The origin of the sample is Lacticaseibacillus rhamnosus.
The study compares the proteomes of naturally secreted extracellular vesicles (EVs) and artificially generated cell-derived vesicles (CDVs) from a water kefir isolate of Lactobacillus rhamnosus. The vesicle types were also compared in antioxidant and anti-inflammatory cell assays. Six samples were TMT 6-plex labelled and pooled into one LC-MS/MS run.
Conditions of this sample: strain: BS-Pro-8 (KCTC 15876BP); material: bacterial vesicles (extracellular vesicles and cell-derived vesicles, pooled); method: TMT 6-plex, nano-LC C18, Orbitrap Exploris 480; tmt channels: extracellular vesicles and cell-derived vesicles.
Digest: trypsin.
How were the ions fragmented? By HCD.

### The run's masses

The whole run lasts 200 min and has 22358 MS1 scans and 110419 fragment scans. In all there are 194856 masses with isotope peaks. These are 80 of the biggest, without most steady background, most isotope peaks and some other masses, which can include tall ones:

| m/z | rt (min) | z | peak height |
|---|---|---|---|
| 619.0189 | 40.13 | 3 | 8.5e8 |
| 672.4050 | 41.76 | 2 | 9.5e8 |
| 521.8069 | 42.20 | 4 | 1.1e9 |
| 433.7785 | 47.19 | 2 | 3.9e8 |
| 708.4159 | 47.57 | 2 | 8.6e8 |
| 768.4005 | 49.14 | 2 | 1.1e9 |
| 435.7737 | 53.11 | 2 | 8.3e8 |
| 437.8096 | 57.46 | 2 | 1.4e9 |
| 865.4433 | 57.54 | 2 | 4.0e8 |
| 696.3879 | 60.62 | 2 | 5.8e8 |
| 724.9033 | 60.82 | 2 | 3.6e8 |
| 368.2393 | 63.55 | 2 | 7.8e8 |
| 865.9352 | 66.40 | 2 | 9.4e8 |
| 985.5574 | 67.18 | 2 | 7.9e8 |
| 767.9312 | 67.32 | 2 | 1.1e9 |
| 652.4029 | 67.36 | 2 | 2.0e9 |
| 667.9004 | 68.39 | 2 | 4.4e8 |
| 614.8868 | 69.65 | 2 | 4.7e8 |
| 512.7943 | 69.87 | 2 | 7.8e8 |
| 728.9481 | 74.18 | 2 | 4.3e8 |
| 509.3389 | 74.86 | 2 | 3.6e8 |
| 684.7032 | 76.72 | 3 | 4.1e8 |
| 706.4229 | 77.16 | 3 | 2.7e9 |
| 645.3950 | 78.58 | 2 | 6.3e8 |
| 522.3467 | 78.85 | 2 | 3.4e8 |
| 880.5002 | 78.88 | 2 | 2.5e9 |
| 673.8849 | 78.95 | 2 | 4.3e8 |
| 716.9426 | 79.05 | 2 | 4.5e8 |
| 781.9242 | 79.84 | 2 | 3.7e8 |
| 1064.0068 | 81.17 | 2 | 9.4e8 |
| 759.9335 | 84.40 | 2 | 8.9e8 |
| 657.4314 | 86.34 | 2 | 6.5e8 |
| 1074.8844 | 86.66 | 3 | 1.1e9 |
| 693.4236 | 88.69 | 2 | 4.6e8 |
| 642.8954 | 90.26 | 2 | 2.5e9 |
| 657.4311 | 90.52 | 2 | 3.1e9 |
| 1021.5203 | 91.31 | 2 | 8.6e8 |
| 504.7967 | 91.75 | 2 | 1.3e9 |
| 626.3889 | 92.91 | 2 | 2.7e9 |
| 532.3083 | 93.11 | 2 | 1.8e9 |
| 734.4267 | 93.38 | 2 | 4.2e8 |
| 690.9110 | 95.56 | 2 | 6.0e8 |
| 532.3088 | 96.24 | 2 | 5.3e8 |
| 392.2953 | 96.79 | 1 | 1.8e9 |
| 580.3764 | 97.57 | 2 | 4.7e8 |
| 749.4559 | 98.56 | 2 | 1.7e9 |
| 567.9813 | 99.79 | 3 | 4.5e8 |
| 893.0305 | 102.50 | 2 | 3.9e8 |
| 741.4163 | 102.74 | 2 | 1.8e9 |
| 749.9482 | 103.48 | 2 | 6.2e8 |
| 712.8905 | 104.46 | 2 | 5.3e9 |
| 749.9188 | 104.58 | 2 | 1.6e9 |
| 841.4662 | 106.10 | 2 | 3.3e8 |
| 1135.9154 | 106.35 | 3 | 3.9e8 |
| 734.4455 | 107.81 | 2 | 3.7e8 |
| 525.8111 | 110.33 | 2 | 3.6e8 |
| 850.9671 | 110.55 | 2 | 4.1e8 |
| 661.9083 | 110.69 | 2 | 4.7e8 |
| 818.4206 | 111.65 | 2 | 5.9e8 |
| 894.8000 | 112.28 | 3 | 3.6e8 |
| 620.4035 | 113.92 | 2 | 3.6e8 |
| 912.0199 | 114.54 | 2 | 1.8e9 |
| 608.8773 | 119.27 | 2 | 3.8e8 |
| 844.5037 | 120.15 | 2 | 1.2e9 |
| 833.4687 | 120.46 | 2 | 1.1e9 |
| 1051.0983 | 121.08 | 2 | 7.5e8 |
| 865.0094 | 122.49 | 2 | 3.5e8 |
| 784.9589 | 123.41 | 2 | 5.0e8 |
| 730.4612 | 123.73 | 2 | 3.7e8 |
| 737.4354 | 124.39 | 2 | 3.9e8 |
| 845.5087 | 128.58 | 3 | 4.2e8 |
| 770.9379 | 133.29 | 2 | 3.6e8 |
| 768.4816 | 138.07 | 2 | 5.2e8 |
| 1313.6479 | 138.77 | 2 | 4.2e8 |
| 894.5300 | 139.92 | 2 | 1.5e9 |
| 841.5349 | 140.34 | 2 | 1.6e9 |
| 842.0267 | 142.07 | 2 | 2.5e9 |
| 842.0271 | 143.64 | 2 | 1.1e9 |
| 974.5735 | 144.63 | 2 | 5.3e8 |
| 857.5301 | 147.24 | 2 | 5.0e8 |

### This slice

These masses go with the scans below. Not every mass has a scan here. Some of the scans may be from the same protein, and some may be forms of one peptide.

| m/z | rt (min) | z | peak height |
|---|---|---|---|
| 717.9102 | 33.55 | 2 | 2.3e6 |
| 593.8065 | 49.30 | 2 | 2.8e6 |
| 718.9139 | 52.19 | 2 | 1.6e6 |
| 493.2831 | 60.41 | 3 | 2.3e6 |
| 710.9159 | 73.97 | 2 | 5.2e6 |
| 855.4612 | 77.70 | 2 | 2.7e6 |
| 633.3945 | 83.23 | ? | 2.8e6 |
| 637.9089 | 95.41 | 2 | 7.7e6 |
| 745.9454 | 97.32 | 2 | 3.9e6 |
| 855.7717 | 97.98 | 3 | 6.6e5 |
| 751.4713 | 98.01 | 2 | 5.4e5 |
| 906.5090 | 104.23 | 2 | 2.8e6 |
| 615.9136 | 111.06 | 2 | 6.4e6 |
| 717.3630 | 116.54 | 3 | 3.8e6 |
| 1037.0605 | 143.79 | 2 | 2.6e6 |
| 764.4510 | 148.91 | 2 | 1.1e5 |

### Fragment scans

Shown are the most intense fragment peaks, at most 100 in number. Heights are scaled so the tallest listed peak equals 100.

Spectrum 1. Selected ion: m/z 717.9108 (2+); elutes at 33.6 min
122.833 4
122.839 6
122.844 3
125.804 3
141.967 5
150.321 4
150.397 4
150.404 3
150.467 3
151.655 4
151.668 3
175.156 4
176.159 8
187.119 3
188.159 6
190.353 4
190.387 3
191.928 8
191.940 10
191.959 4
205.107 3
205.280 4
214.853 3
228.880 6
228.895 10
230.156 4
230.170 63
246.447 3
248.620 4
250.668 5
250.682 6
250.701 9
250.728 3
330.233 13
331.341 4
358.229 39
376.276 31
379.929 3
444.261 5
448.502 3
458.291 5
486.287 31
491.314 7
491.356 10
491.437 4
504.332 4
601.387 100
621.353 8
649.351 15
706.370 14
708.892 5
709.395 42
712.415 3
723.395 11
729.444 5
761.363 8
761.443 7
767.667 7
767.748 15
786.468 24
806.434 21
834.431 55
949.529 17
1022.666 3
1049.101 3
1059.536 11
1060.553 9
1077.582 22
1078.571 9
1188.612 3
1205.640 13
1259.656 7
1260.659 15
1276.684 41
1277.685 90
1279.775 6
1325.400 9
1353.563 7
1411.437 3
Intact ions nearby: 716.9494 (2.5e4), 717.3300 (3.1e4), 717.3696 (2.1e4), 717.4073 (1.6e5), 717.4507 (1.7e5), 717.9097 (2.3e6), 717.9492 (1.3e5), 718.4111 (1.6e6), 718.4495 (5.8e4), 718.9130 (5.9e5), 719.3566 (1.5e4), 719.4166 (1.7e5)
Annotated peaks: y1 +K(tmt) (376.276); y2 +Q (504.332); y3 +P (601.387); y4 +Q (729.444); y5 +G (786.468); y6 +Y (949.529); y7 +Q (1077.582); b1 +(tmt)-Q (358.229); b2 +Q (486.287); b3 +Y (649.351); b4 +G (706.370); b5 +Q (834.431); b7 +PQ (1059.536); y4-NH3 (712.415); y7-NH3 (1060.553); a1 (330.233); a2 (458.291); a3 (621.353); a5 (806.434); p-NH3^2 (709.395); intact tag (230.170)
Leading candidate: (tmt)-QQYGQPQK(tmt)
Match confidence: confident
Close rivals: none in contention

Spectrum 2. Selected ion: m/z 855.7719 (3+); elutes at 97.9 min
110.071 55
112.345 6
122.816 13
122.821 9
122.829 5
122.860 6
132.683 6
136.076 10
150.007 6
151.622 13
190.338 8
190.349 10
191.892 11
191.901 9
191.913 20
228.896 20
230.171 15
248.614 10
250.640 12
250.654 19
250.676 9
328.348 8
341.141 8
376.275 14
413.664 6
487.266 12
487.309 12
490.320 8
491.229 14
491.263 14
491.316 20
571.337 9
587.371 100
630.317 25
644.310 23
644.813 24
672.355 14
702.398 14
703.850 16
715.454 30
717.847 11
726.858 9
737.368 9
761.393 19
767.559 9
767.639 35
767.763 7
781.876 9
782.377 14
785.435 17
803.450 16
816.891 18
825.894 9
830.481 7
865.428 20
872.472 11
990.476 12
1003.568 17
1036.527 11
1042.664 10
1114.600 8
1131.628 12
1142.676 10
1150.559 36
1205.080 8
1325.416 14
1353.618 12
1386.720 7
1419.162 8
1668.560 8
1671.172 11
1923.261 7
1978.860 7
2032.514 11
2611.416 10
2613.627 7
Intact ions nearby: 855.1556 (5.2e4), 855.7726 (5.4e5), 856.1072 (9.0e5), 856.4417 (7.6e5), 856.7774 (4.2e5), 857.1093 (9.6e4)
Annotated peaks: y1 +K(tmt) (376.275); y2 +N (490.320); y3 +P (587.371); y4 +D (702.398); y5 +T (803.450); y7 +SL (1003.568); y8 +Q (1131.628); b5 (672.355); b6 +L (785.435); b7 +S (872.472); b9 +YD (1150.559); b10^2 +H (644.310); b11^2 +F (717.847); b12^2 +Q (781.876); y8-NH3 (1114.600); imm(H) (110.071); imm(Y) (136.076); intact tag (230.171); b10^2 isotope (644.813); b12^2 isotope (782.377)
Leading candidate: (tmt)-AEAGNLSYDHFQSLTDPNK(tmt)
Match confidence: confident
Close rivals: none in contention

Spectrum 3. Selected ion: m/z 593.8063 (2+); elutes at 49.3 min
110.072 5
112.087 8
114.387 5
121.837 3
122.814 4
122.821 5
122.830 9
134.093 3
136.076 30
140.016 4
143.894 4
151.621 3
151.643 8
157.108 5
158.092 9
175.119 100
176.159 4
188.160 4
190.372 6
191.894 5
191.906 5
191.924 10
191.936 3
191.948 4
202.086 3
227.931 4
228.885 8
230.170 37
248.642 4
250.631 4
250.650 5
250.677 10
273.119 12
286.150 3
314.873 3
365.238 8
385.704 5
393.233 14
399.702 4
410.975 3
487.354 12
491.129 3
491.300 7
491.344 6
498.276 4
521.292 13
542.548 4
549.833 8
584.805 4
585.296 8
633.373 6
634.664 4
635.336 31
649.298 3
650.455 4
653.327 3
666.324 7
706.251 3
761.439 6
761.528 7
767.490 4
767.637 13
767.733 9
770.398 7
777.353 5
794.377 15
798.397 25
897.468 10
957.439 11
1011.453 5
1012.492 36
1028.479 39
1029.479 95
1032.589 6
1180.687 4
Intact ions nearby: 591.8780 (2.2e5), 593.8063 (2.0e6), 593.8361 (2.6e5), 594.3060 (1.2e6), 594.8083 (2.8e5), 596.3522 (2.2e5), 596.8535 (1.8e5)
Annotated peaks: y1 +R (175.119); y5 (666.324); y6 +Q (794.377); b1 +(tmt)-Y (393.233); b2 +Q (521.292); b3 +N (635.336); b4 +Y (798.397); b5 +V (897.468); b6 +D (1012.492); y1-H2O (157.108); y1-NH3 (158.092); y2-NH3 (273.119); y5-NH3 (649.298); y6-NH3 (777.353); a1 (365.238); a4 (770.398); p-H2O^2 (584.805); p-NH3^2 (585.296); imm(R-NH3) (112.087); imm(Y) (136.076); intact tag (230.170)
Leading candidate: (tmt)-YQNYVDR
Match confidence: probable
Close rivals: none in contention

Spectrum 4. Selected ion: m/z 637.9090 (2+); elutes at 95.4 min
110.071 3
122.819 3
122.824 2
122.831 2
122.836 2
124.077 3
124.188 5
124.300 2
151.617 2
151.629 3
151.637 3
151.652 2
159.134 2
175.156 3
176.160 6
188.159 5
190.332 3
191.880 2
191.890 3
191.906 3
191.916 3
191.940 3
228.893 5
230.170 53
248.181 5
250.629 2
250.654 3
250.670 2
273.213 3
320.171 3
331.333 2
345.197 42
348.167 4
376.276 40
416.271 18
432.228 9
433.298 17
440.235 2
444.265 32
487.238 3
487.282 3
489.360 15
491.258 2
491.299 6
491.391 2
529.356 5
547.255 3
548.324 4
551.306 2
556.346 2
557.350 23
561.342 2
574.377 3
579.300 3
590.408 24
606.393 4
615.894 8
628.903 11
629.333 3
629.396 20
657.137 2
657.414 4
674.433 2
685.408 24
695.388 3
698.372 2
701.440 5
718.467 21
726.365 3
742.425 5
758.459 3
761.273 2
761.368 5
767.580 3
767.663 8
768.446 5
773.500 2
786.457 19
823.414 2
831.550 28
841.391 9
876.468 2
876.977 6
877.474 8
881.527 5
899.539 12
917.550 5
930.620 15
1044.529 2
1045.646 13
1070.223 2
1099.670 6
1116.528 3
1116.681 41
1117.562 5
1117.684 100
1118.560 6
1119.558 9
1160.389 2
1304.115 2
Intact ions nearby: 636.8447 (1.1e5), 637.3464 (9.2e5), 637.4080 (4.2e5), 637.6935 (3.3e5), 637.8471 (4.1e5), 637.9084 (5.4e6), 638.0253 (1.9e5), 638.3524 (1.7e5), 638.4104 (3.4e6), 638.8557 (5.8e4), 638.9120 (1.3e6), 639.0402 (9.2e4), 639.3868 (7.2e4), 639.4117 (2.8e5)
Annotated peaks: y1 +K(tmt) (376.276); y2 +I (489.360); y3 +T (590.408); y4 +Q (718.467); y5 +L (831.550); y6 +V (930.620); b1 +(tmt)-D (345.197); b2 +V (444.265); b3 +L (557.350); b4 +Q (685.408); b5 +T (786.457); b6 +I (899.539); y4-NH3 (701.440); b5-H2O (768.446); b6-H2O (881.527); a3 (529.356); a4 (657.414); a5 (758.459); p-H2O^2 (628.903); p-NH3^2 (629.396); intact tag (230.170)
Leading candidate: (tmt)-DVLQTIK(tmt)
Match confidence: confident
Close rivals: none in contention

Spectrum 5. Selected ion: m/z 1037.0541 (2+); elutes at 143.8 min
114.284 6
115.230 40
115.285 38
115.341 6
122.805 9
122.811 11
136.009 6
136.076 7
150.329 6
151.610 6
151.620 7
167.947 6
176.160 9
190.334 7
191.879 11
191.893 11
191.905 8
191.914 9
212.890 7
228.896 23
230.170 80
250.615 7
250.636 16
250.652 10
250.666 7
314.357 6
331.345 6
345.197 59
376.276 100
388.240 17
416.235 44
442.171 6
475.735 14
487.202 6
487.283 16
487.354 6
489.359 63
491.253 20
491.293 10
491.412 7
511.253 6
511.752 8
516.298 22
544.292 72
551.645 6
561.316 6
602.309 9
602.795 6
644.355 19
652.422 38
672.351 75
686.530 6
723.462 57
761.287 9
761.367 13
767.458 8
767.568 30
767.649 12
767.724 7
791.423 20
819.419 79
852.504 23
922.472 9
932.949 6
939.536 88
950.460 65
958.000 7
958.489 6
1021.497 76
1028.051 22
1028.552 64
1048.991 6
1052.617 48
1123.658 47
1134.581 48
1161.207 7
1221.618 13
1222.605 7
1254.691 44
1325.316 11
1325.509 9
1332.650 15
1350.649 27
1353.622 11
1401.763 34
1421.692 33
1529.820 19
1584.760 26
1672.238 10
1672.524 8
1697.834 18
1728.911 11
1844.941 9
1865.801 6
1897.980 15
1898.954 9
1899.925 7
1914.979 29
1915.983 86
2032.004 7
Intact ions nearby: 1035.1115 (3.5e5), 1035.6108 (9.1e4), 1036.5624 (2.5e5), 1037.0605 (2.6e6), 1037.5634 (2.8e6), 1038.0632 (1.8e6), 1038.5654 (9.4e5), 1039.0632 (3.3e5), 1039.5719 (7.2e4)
Annotated peaks: y1 +K(tmt) (376.276); y2 +L (489.359); y3 +Y (652.422); y4 +A (723.462); y5 +E (852.504); y6 +S (939.536); y7 +L (1052.617); y8 +A (1123.658); y9 +M (1254.691); y10 +F (1401.763); y11 +Q (1529.820); y13 +AQ (1728.911); b1 +(tmt)-D (345.197); b2 +A (416.235); b3 +Q (544.292); b4 +Q (672.351); b5 +F (819.419); b6 +M (950.460); b7 +A (1021.497); b8 +L (1134.581); b9 +S (1221.618); b10 +E (1350.649); b11 +A (1421.692); b12 +Y (1584.760); b13 +L (1697.834); b10-H2O (1332.650); a2 (388.240); a3 (516.298); a4 (644.355); a5 (791.423); p-H2O^2 (1028.051); p-NH3^2 (1028.552); imm(Y) (136.076); intact tag (230.170)
Leading candidate: (tmt)-DAQQFMALSEAYLK(tmt)
Match confidence: confident
Close rivals: none in contention

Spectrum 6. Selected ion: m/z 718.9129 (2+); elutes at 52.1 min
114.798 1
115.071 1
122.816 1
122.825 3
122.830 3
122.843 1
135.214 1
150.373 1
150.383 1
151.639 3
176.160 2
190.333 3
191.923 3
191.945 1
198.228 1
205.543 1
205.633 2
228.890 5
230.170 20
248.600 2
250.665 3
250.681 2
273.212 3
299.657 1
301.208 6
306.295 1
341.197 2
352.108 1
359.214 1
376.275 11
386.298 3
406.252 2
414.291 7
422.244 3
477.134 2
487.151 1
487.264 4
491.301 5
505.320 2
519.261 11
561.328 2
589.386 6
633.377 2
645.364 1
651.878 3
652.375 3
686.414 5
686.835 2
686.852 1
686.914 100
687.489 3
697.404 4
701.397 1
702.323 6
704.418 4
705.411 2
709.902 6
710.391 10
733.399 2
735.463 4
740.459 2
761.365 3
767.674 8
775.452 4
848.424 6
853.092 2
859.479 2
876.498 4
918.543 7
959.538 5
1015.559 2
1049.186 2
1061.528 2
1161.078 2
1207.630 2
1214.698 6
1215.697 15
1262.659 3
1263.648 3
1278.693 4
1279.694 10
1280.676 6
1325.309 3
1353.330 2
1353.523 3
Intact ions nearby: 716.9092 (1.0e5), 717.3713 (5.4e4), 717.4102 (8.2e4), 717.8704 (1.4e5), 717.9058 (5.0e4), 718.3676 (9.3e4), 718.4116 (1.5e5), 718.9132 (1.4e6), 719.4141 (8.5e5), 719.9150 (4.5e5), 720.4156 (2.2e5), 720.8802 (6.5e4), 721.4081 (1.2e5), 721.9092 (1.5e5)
Annotated peaks: y1 +K(tmt) (376.275); y2 +E (505.320); y3 +Q (633.377); y4 +A (704.418); y5 +A (775.452); y6 +T (876.498); b1 +(tmt)-A (301.208); b2 +L (414.291); b3 +M(ox) (561.328); y4-H2O (686.414); y6-NH3 (859.479); y7-CH4SO (959.538); a1 (273.212); a2 (386.298); p-CH4SO^2 (686.914); p-H2O^2 (709.902); p-NH3^2 (710.391); intact tag (230.170)
Leading candidate: (tmt)-ALM(ox)TAAQEK(tmt)
Match confidence: confident
Close rivals: none in contention

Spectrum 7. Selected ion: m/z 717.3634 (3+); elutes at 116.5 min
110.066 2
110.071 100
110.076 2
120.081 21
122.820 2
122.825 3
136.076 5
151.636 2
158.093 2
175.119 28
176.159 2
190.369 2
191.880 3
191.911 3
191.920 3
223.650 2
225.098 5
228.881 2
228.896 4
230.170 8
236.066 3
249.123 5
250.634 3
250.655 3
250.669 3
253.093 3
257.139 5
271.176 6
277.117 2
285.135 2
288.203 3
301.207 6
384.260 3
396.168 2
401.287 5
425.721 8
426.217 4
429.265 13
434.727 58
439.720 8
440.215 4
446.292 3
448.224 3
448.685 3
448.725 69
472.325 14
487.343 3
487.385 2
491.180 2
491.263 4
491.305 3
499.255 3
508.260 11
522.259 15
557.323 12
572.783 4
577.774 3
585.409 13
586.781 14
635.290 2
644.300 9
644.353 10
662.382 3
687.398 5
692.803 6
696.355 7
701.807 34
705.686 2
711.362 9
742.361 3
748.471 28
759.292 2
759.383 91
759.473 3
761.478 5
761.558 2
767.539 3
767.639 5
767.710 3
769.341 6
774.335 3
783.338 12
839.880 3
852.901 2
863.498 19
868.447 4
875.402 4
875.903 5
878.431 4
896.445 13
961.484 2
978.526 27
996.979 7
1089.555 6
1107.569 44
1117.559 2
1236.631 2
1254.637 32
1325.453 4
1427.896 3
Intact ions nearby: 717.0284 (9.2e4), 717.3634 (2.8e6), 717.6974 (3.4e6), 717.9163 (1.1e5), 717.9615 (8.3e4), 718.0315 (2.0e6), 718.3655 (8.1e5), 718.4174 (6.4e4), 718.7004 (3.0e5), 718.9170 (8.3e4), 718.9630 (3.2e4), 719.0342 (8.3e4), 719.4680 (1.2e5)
Annotated peaks: y1 +R (175.119); y2 +L (288.203); y3 +L (401.287); y4 +A (472.325); y5 +I (585.409); y6 +Y (748.471); y7 +D (863.498); y8 +D (978.526); y9 +E (1107.569); y10 +F (1254.637); y11^2 +H (696.355); b1 +(tmt)-A (301.207); b2 +Q (429.265); b3 +Q (557.323); b4 +S (644.353); b5 +D (759.383); b6 +H (896.445); b6^2 (448.725); b7^2 +F (522.259); b8^2 +E (586.781); b10^2 +DD (701.807); b11^2 +Y (783.338); b12^2 +I (839.880); b13^2 +A (875.402); y1-NH3 (158.093); y2-NH3 (271.176); y3-NH3 (384.260); y9-H2O (1089.555); y10-H2O (1236.631); y14-NH3^2 (852.901); b5-NH3 (742.361); b6-H2O (878.431); b6-H2O^2 (439.720); b6-NH3^2 (440.215); b8-H2O^2 (577.774); b9-H2O^2 (635.290); b10-H2O^2 (692.803); b11-H2O^2 (774.335); a6 (868.447); p-H2O^3 (711.362); internal-DH-CO (225.098); internal-FE-CO (249.123); internal-DH (253.093); internal-HF-CO (257.139); internal-FE (277.117); internal-HF (285.135); imm(H) (110.071); imm(F) (120.081); imm(Y) (136.076); intact tag (230.170); b13^2 isotope (875.903)
Leading candidate: (tmt)-AQQSDHFEDDYIALLR
Match confidence: possible
Close rivals: (tmt)-AQQSDHFEDDYLALLR - possible

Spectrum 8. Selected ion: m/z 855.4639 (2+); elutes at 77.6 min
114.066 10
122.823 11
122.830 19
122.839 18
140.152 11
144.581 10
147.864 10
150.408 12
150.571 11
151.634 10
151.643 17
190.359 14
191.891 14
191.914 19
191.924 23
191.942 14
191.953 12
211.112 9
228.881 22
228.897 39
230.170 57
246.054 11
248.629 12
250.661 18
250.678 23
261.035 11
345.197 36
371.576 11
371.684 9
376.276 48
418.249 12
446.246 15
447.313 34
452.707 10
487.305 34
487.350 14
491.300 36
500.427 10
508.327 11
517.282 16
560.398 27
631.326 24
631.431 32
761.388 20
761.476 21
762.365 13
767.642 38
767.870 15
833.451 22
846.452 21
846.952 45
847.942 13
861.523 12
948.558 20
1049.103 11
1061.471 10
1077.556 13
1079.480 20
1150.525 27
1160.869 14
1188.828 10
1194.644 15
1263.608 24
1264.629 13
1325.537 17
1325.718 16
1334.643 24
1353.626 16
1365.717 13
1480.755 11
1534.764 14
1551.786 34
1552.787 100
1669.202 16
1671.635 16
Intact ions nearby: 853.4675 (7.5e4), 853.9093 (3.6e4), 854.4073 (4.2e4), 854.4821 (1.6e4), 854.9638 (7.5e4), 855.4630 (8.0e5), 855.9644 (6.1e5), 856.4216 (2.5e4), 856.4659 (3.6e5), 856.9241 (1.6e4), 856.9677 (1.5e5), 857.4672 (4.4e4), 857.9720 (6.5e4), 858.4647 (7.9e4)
Annotated peaks: y1 +K(tmt) (376.276); y2 +A (447.313); y3 +L (560.398); y4 +A (631.431); y6 +TE (861.523); y7 +S (948.558); y11 (1365.717); b1 +(tmt)-D (345.197); b2 +T (446.246); b3 +A (517.282); b4 +N (631.326); b5 +M (762.365); b8 +STE (1079.480); b9 +A (1150.525); b10 +L (1263.608); b11 +A (1334.643); b8-H2O (1061.471); a2 (418.249); p-H2O^2 (846.452); p-NH3^2 (846.952); intact tag (230.170)
Leading candidate: (tmt)-DTANMSTEALAK(tmt)
Match confidence: confident
Close rivals: none in contention

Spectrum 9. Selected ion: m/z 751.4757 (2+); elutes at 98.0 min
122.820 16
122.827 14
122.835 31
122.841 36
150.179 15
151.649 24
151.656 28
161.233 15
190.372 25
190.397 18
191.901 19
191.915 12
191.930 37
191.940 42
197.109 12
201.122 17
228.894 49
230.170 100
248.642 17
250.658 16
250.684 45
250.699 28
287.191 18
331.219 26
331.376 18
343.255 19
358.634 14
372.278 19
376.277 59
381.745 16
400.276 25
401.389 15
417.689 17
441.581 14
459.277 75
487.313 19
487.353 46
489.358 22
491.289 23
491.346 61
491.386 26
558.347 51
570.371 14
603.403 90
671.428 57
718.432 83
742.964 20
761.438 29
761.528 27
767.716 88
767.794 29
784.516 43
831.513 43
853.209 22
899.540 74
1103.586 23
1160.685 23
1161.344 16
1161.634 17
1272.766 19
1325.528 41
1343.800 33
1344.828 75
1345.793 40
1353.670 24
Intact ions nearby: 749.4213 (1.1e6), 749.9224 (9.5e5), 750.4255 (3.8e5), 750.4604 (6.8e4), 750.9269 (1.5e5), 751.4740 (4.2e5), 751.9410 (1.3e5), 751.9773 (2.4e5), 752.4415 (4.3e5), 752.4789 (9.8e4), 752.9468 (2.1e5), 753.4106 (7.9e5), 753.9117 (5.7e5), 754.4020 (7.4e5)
Annotated peaks: y1 +K(tmt) (376.277); y2 +L (489.358); y3 +N (603.403); y4 +N(deam) (718.432); y5 +L (831.513); b1 +(tmt)-T (331.219); b2 +Q (459.277); b3 +V (558.347); b4 +I (671.428); b5 +L (784.516); b6 +N(deam) (899.540); p-NH3^2 (742.964); intact tag (230.170)
Leading candidate: (tmt)-TQVILN(deam)NLK(tmt)
Match confidence: confident
Close rivals: none in contention

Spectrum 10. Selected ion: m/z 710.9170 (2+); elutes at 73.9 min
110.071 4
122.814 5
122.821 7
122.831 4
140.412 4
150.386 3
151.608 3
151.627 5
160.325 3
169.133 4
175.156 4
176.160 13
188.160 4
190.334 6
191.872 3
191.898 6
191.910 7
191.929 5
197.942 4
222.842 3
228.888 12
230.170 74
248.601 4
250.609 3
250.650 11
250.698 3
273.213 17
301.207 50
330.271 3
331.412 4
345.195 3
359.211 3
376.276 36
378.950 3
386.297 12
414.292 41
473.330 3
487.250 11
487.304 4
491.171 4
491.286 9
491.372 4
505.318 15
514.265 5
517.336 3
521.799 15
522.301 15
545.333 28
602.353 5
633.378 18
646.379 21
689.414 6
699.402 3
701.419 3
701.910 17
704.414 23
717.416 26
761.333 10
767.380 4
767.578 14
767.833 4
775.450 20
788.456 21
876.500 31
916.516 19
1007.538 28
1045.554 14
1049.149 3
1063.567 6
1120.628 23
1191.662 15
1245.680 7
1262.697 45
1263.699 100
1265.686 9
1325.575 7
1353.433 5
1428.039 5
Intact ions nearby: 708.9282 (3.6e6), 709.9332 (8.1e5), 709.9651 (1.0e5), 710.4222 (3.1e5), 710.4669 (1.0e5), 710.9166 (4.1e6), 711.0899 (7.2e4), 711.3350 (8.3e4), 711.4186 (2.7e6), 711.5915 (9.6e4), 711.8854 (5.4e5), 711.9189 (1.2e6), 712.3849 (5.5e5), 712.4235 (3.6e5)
Compared with scan 6, the neutral mass is about 15.99 Da lighter. Shared peaks include scan 6's b1, b2, y1, y2, y3, y4, y5 and y6. Moved by the same mass: that scan's b3 to 545.333.
Annotated peaks: y1 +K(tmt) (376.276); y2 +E (505.318); y3 +Q (633.378); y4 +A (704.414); y5 +A (775.450); y6 +T (876.500); y7 +M (1007.538); y8 +L (1120.628); b1 +(tmt)-A (301.207); b2 +L (414.292); b3 +M (545.333); b4 +T (646.379); b5 +A (717.416); b6 +A (788.456); b7 +Q (916.516); b8 +E (1045.554); y2-H2O (487.304); b5-H2O (699.402); a1 (273.213); a2 (386.297); a3 (517.336); p-H2O^2 (701.910); intact tag (230.170)
Leading candidate: (tmt)-ALMTAAQEK(tmt)
Match confidence: confident
Close rivals: none in contention

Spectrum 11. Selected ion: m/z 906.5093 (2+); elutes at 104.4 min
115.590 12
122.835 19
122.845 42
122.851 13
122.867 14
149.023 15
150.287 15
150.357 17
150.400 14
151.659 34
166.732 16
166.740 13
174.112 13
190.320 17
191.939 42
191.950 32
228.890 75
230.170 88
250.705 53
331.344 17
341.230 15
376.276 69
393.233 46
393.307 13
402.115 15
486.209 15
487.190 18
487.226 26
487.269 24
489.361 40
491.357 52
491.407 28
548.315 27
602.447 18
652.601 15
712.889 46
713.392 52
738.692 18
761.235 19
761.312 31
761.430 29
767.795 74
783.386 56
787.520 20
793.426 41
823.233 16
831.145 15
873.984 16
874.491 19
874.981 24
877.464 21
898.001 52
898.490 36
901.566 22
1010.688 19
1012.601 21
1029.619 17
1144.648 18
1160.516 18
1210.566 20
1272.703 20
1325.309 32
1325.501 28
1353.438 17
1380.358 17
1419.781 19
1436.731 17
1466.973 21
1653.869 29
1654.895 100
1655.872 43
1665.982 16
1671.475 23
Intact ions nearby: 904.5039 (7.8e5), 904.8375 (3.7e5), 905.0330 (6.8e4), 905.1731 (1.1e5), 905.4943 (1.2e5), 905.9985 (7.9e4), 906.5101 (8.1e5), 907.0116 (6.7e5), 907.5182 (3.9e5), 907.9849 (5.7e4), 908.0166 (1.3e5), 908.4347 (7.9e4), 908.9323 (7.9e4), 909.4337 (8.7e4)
Annotated peaks: y1 +K(tmt) (376.276); y2 +L (489.361); y3 +L (602.447); y5 +NA (787.520); y6 +N (901.566); y7 +Q (1029.619); y8 +D (1144.648); y9 +Q (1272.703); y10 +F (1419.781); b1 +(tmt)-Y (393.233); b4 +FQD (783.386); b8 (1210.566); b10 +LL (1436.731); y7-NH3 (1012.601); p-NH3^2 (898.001); intact tag (230.170)
Leading candidate: (tmt)-YFQDQNNALLK(tmt)
Match confidence: confident
Close rivals: none in contention

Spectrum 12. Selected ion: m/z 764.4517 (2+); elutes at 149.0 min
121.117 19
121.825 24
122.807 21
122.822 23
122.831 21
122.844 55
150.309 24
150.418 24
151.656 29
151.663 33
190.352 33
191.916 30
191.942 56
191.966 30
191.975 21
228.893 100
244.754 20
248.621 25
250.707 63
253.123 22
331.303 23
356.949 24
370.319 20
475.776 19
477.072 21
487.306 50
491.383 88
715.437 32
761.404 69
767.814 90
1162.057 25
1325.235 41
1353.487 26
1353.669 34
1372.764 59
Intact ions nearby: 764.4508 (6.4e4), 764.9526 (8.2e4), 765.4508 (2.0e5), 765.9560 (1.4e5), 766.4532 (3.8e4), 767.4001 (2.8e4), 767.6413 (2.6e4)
Annotated peaks: no assignments
Leading candidate: no reliable match

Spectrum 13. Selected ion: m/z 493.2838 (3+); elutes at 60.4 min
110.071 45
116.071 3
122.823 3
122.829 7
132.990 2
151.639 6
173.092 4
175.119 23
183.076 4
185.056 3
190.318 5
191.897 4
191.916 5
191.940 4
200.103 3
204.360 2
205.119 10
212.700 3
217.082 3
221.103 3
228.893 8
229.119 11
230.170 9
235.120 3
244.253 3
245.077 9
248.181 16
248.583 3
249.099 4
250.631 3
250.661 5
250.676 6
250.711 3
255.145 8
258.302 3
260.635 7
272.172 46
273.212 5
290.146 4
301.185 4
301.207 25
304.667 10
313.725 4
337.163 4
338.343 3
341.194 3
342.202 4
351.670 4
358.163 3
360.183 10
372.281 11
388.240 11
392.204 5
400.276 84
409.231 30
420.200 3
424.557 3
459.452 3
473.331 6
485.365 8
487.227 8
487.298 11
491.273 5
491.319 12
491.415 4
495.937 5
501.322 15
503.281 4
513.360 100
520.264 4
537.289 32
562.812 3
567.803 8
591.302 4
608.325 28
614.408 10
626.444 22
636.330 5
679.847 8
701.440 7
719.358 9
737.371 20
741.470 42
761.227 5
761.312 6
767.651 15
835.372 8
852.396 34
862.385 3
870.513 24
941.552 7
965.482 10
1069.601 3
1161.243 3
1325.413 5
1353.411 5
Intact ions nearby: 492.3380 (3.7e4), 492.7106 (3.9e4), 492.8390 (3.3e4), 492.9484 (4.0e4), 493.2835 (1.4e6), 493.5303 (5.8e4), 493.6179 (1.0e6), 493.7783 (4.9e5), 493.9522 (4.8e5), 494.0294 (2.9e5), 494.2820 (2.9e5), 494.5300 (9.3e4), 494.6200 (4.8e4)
Annotated peaks: y1 +R (175.119); y2 +P (272.172); y3 +H (409.231); y3^2 (205.119); y4 +Q (537.289); y5 +A (608.325); y5^2 (304.667); y6 +E (737.371); y7 +D (852.396); y8 +L (965.482); b1 +(tmt)-A (301.207); b2 +V (400.276); b3 +I (513.360); b4 +L (626.444); b5 +D (741.470); b6 +E (870.513); b7 +A (941.552); b8 +Q (1069.601); y2-NH3 (255.145); y3-NH3 (392.204); y4-NH3 (520.264); y4-NH3^2 (260.635); y5-NH3 (591.302); y6-H2O (719.358); y6-H2O^2 (360.183); y7-NH3 (835.372); a1 (273.212); a2 (372.281); a3 (485.365); internal-AQ (200.103); internal-DE-CO (217.082); internal-LD (229.119); internal-HP (235.120); internal-DE (245.077); internal-AQH (337.163); internal-ILD (342.202); internal-LDE (358.163); imm(H) (110.071); intact tag (230.170)
Leading candidate: (tmt)-AVILDEAQHPR
Match confidence: confident
Close rivals: none in contention

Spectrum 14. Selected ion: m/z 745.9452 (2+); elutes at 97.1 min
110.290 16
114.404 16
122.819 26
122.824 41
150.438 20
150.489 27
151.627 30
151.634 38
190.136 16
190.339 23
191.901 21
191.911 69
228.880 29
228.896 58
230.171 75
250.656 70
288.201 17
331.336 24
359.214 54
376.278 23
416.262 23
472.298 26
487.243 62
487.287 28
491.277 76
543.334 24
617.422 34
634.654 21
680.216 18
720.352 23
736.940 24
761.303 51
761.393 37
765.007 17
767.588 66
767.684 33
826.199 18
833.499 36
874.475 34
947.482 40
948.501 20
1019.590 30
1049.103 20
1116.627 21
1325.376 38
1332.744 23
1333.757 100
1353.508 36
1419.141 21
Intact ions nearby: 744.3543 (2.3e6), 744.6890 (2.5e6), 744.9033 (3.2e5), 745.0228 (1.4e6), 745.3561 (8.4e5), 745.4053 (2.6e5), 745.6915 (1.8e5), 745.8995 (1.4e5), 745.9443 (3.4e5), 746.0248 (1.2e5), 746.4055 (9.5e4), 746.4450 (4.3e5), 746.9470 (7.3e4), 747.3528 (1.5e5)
Annotated peaks: y1 +K(tmt) (376.278); y3 +LQ (617.422); y5 +TD (833.499); y7 +SV (1019.590); b1 +(tmt)-E (359.214); b2 +I (472.298); b6 (874.475); p-H2O^2 (736.940); intact tag (230.171)
Leading candidate: (tmt)-EISVTDLQK(tmt)
Match confidence: confident
Close rivals: none in contention

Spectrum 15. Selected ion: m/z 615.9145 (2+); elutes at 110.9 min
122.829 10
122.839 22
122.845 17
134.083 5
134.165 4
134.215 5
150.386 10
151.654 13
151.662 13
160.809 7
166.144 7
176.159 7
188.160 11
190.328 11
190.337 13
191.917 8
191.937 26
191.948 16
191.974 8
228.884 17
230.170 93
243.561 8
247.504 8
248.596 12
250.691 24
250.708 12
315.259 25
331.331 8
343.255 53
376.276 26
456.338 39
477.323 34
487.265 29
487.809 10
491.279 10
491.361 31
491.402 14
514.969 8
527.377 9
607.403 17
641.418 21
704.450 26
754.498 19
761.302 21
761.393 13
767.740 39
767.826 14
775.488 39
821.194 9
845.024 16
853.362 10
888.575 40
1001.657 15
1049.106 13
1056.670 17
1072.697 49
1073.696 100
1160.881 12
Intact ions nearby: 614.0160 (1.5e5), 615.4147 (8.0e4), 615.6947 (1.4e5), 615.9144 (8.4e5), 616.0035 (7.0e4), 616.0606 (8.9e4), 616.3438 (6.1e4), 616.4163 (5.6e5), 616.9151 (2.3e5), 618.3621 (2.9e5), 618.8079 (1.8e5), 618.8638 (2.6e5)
Annotated peaks: y1 +K(tmt) (376.276); y2 +T (477.323); y4 +NL (704.450); y5 +A (775.488); y6 +L (888.575); b1 +(tmt)-L (343.255); b2 +L (456.338); b3 +A (527.377); b4 +N (641.418); b5 +L (754.498); a1 (315.259); p-NH3^2 (607.403); intact tag (230.170)
Leading candidate: (tmt)-LLANLTK(tmt)
Match confidence: confident
Close rivals: none in contention

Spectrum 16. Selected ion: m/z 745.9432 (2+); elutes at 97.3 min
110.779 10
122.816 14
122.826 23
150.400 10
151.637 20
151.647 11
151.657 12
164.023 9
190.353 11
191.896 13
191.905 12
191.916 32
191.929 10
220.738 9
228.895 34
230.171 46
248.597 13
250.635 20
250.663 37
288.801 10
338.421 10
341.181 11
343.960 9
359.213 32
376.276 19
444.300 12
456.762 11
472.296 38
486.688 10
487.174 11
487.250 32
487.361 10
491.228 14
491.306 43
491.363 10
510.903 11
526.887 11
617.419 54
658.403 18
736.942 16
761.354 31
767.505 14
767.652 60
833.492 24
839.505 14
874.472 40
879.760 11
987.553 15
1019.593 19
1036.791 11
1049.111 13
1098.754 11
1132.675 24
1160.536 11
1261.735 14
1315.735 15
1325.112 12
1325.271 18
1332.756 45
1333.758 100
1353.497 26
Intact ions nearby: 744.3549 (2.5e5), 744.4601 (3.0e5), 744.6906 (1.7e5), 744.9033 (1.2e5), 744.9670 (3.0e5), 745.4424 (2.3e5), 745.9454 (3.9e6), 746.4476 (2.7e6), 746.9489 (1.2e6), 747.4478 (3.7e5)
Same precursor as scan 14 and at about the same time. The peaks in common include that scan's b1, b2, b6, y1, y3, y5 and y7.
Annotated peaks: y1 +K(tmt) (376.276); y3 +LQ (617.419); y5 +TD (833.492); y7 +SV (1019.593); y8 +I (1132.675); b1 +(tmt)-E (359.213); b2 +I (472.296); b4 +SV (658.403); b6 +TD (874.472); b7 +L (987.553); a2 (444.300); p-H2O^2 (736.942); intact tag (230.171)
Leading candidate: (tmt)-EISVTDLQK(tmt)
Match confidence: confident
Close rivals: none in contention

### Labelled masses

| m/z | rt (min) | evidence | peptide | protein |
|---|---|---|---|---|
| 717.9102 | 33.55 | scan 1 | (tmt)-QQYGQPQK(tmt) | Extracellular protein (A0A508Z6Z5) |
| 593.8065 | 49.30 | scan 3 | (tmt)-YQNYVDR | Extracellular protein (A0A508Z6Z5) |
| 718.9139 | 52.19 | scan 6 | (tmt)-ALM(ox)TAAQEK(tmt) | Oligoendopeptidase (A0AAX0K3X4) |
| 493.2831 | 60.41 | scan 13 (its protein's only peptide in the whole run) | (tmt)-AVILDEAQHPR | SUF system NifU family Fe-S cluster assembly protein (A0AAP8LX16) (rests on one peptide) |
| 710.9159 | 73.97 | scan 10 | (tmt)-ALMTAAQEK(tmt) | Oligoendopeptidase (A0AAX0K3X4) |
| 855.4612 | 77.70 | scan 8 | (tmt)-DTANMSTEALAK(tmt) | Oligoendopeptidase (A0AAX0K3X4) |
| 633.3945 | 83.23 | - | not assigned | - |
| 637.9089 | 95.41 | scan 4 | (tmt)-DVLQTIK(tmt) | Extracellular protein (A0A508Z6Z5) |
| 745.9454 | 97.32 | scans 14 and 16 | (tmt)-EISVTDLQK(tmt) | Extracellular protein (A0A508Z6Z5) |
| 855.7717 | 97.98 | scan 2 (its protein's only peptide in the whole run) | (tmt)-AEAGNLSYDHFQSLTDPNK(tmt) | Antibiotic biosynthesis monooxygenase (A0AB74ICV4) (rests on one peptide) |
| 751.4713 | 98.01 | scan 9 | (tmt)-TQVILN(deam)NLK(tmt) | Extracellular protein (A0A508Z6Z5) |
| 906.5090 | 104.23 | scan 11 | (tmt)-YFQDQNNALLK(tmt) | Extracellular protein (A0A508Z6Z5) |
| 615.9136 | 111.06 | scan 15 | (tmt)-LLANLTK(tmt) | Extracellular protein (A0A508Z6Z5) |
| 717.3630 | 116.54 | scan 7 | (tmt)-AQQSDHFEDDYIALLR (I or L uncertain) | Oligoendopeptidase (A0AAX0K3X4) |
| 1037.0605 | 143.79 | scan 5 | (tmt)-DAQQFMALSEAYLK(tmt) | Oligoendopeptidase (A0AAX0K3X4) |
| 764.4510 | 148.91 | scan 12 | not assigned | - |

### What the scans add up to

- Scans 1, 3, 4, 9, 11, 14, 15 and 16: 7 peptides of Extracellular protein (E6L36_07470, A0A508Z6Z5). These scans cover residues 40-56, 89-95, 99-109, 120-128, 136-142 and 151-157 of its 316 residues.
- Scans 5, 6, 7, 8 and 10: 4 peptides of Oligoendopeptidase (BWR10_04650, A0AAX0K3X4). These scans cover residues 484-492, 538-565 and 588-601 of its 601 residues.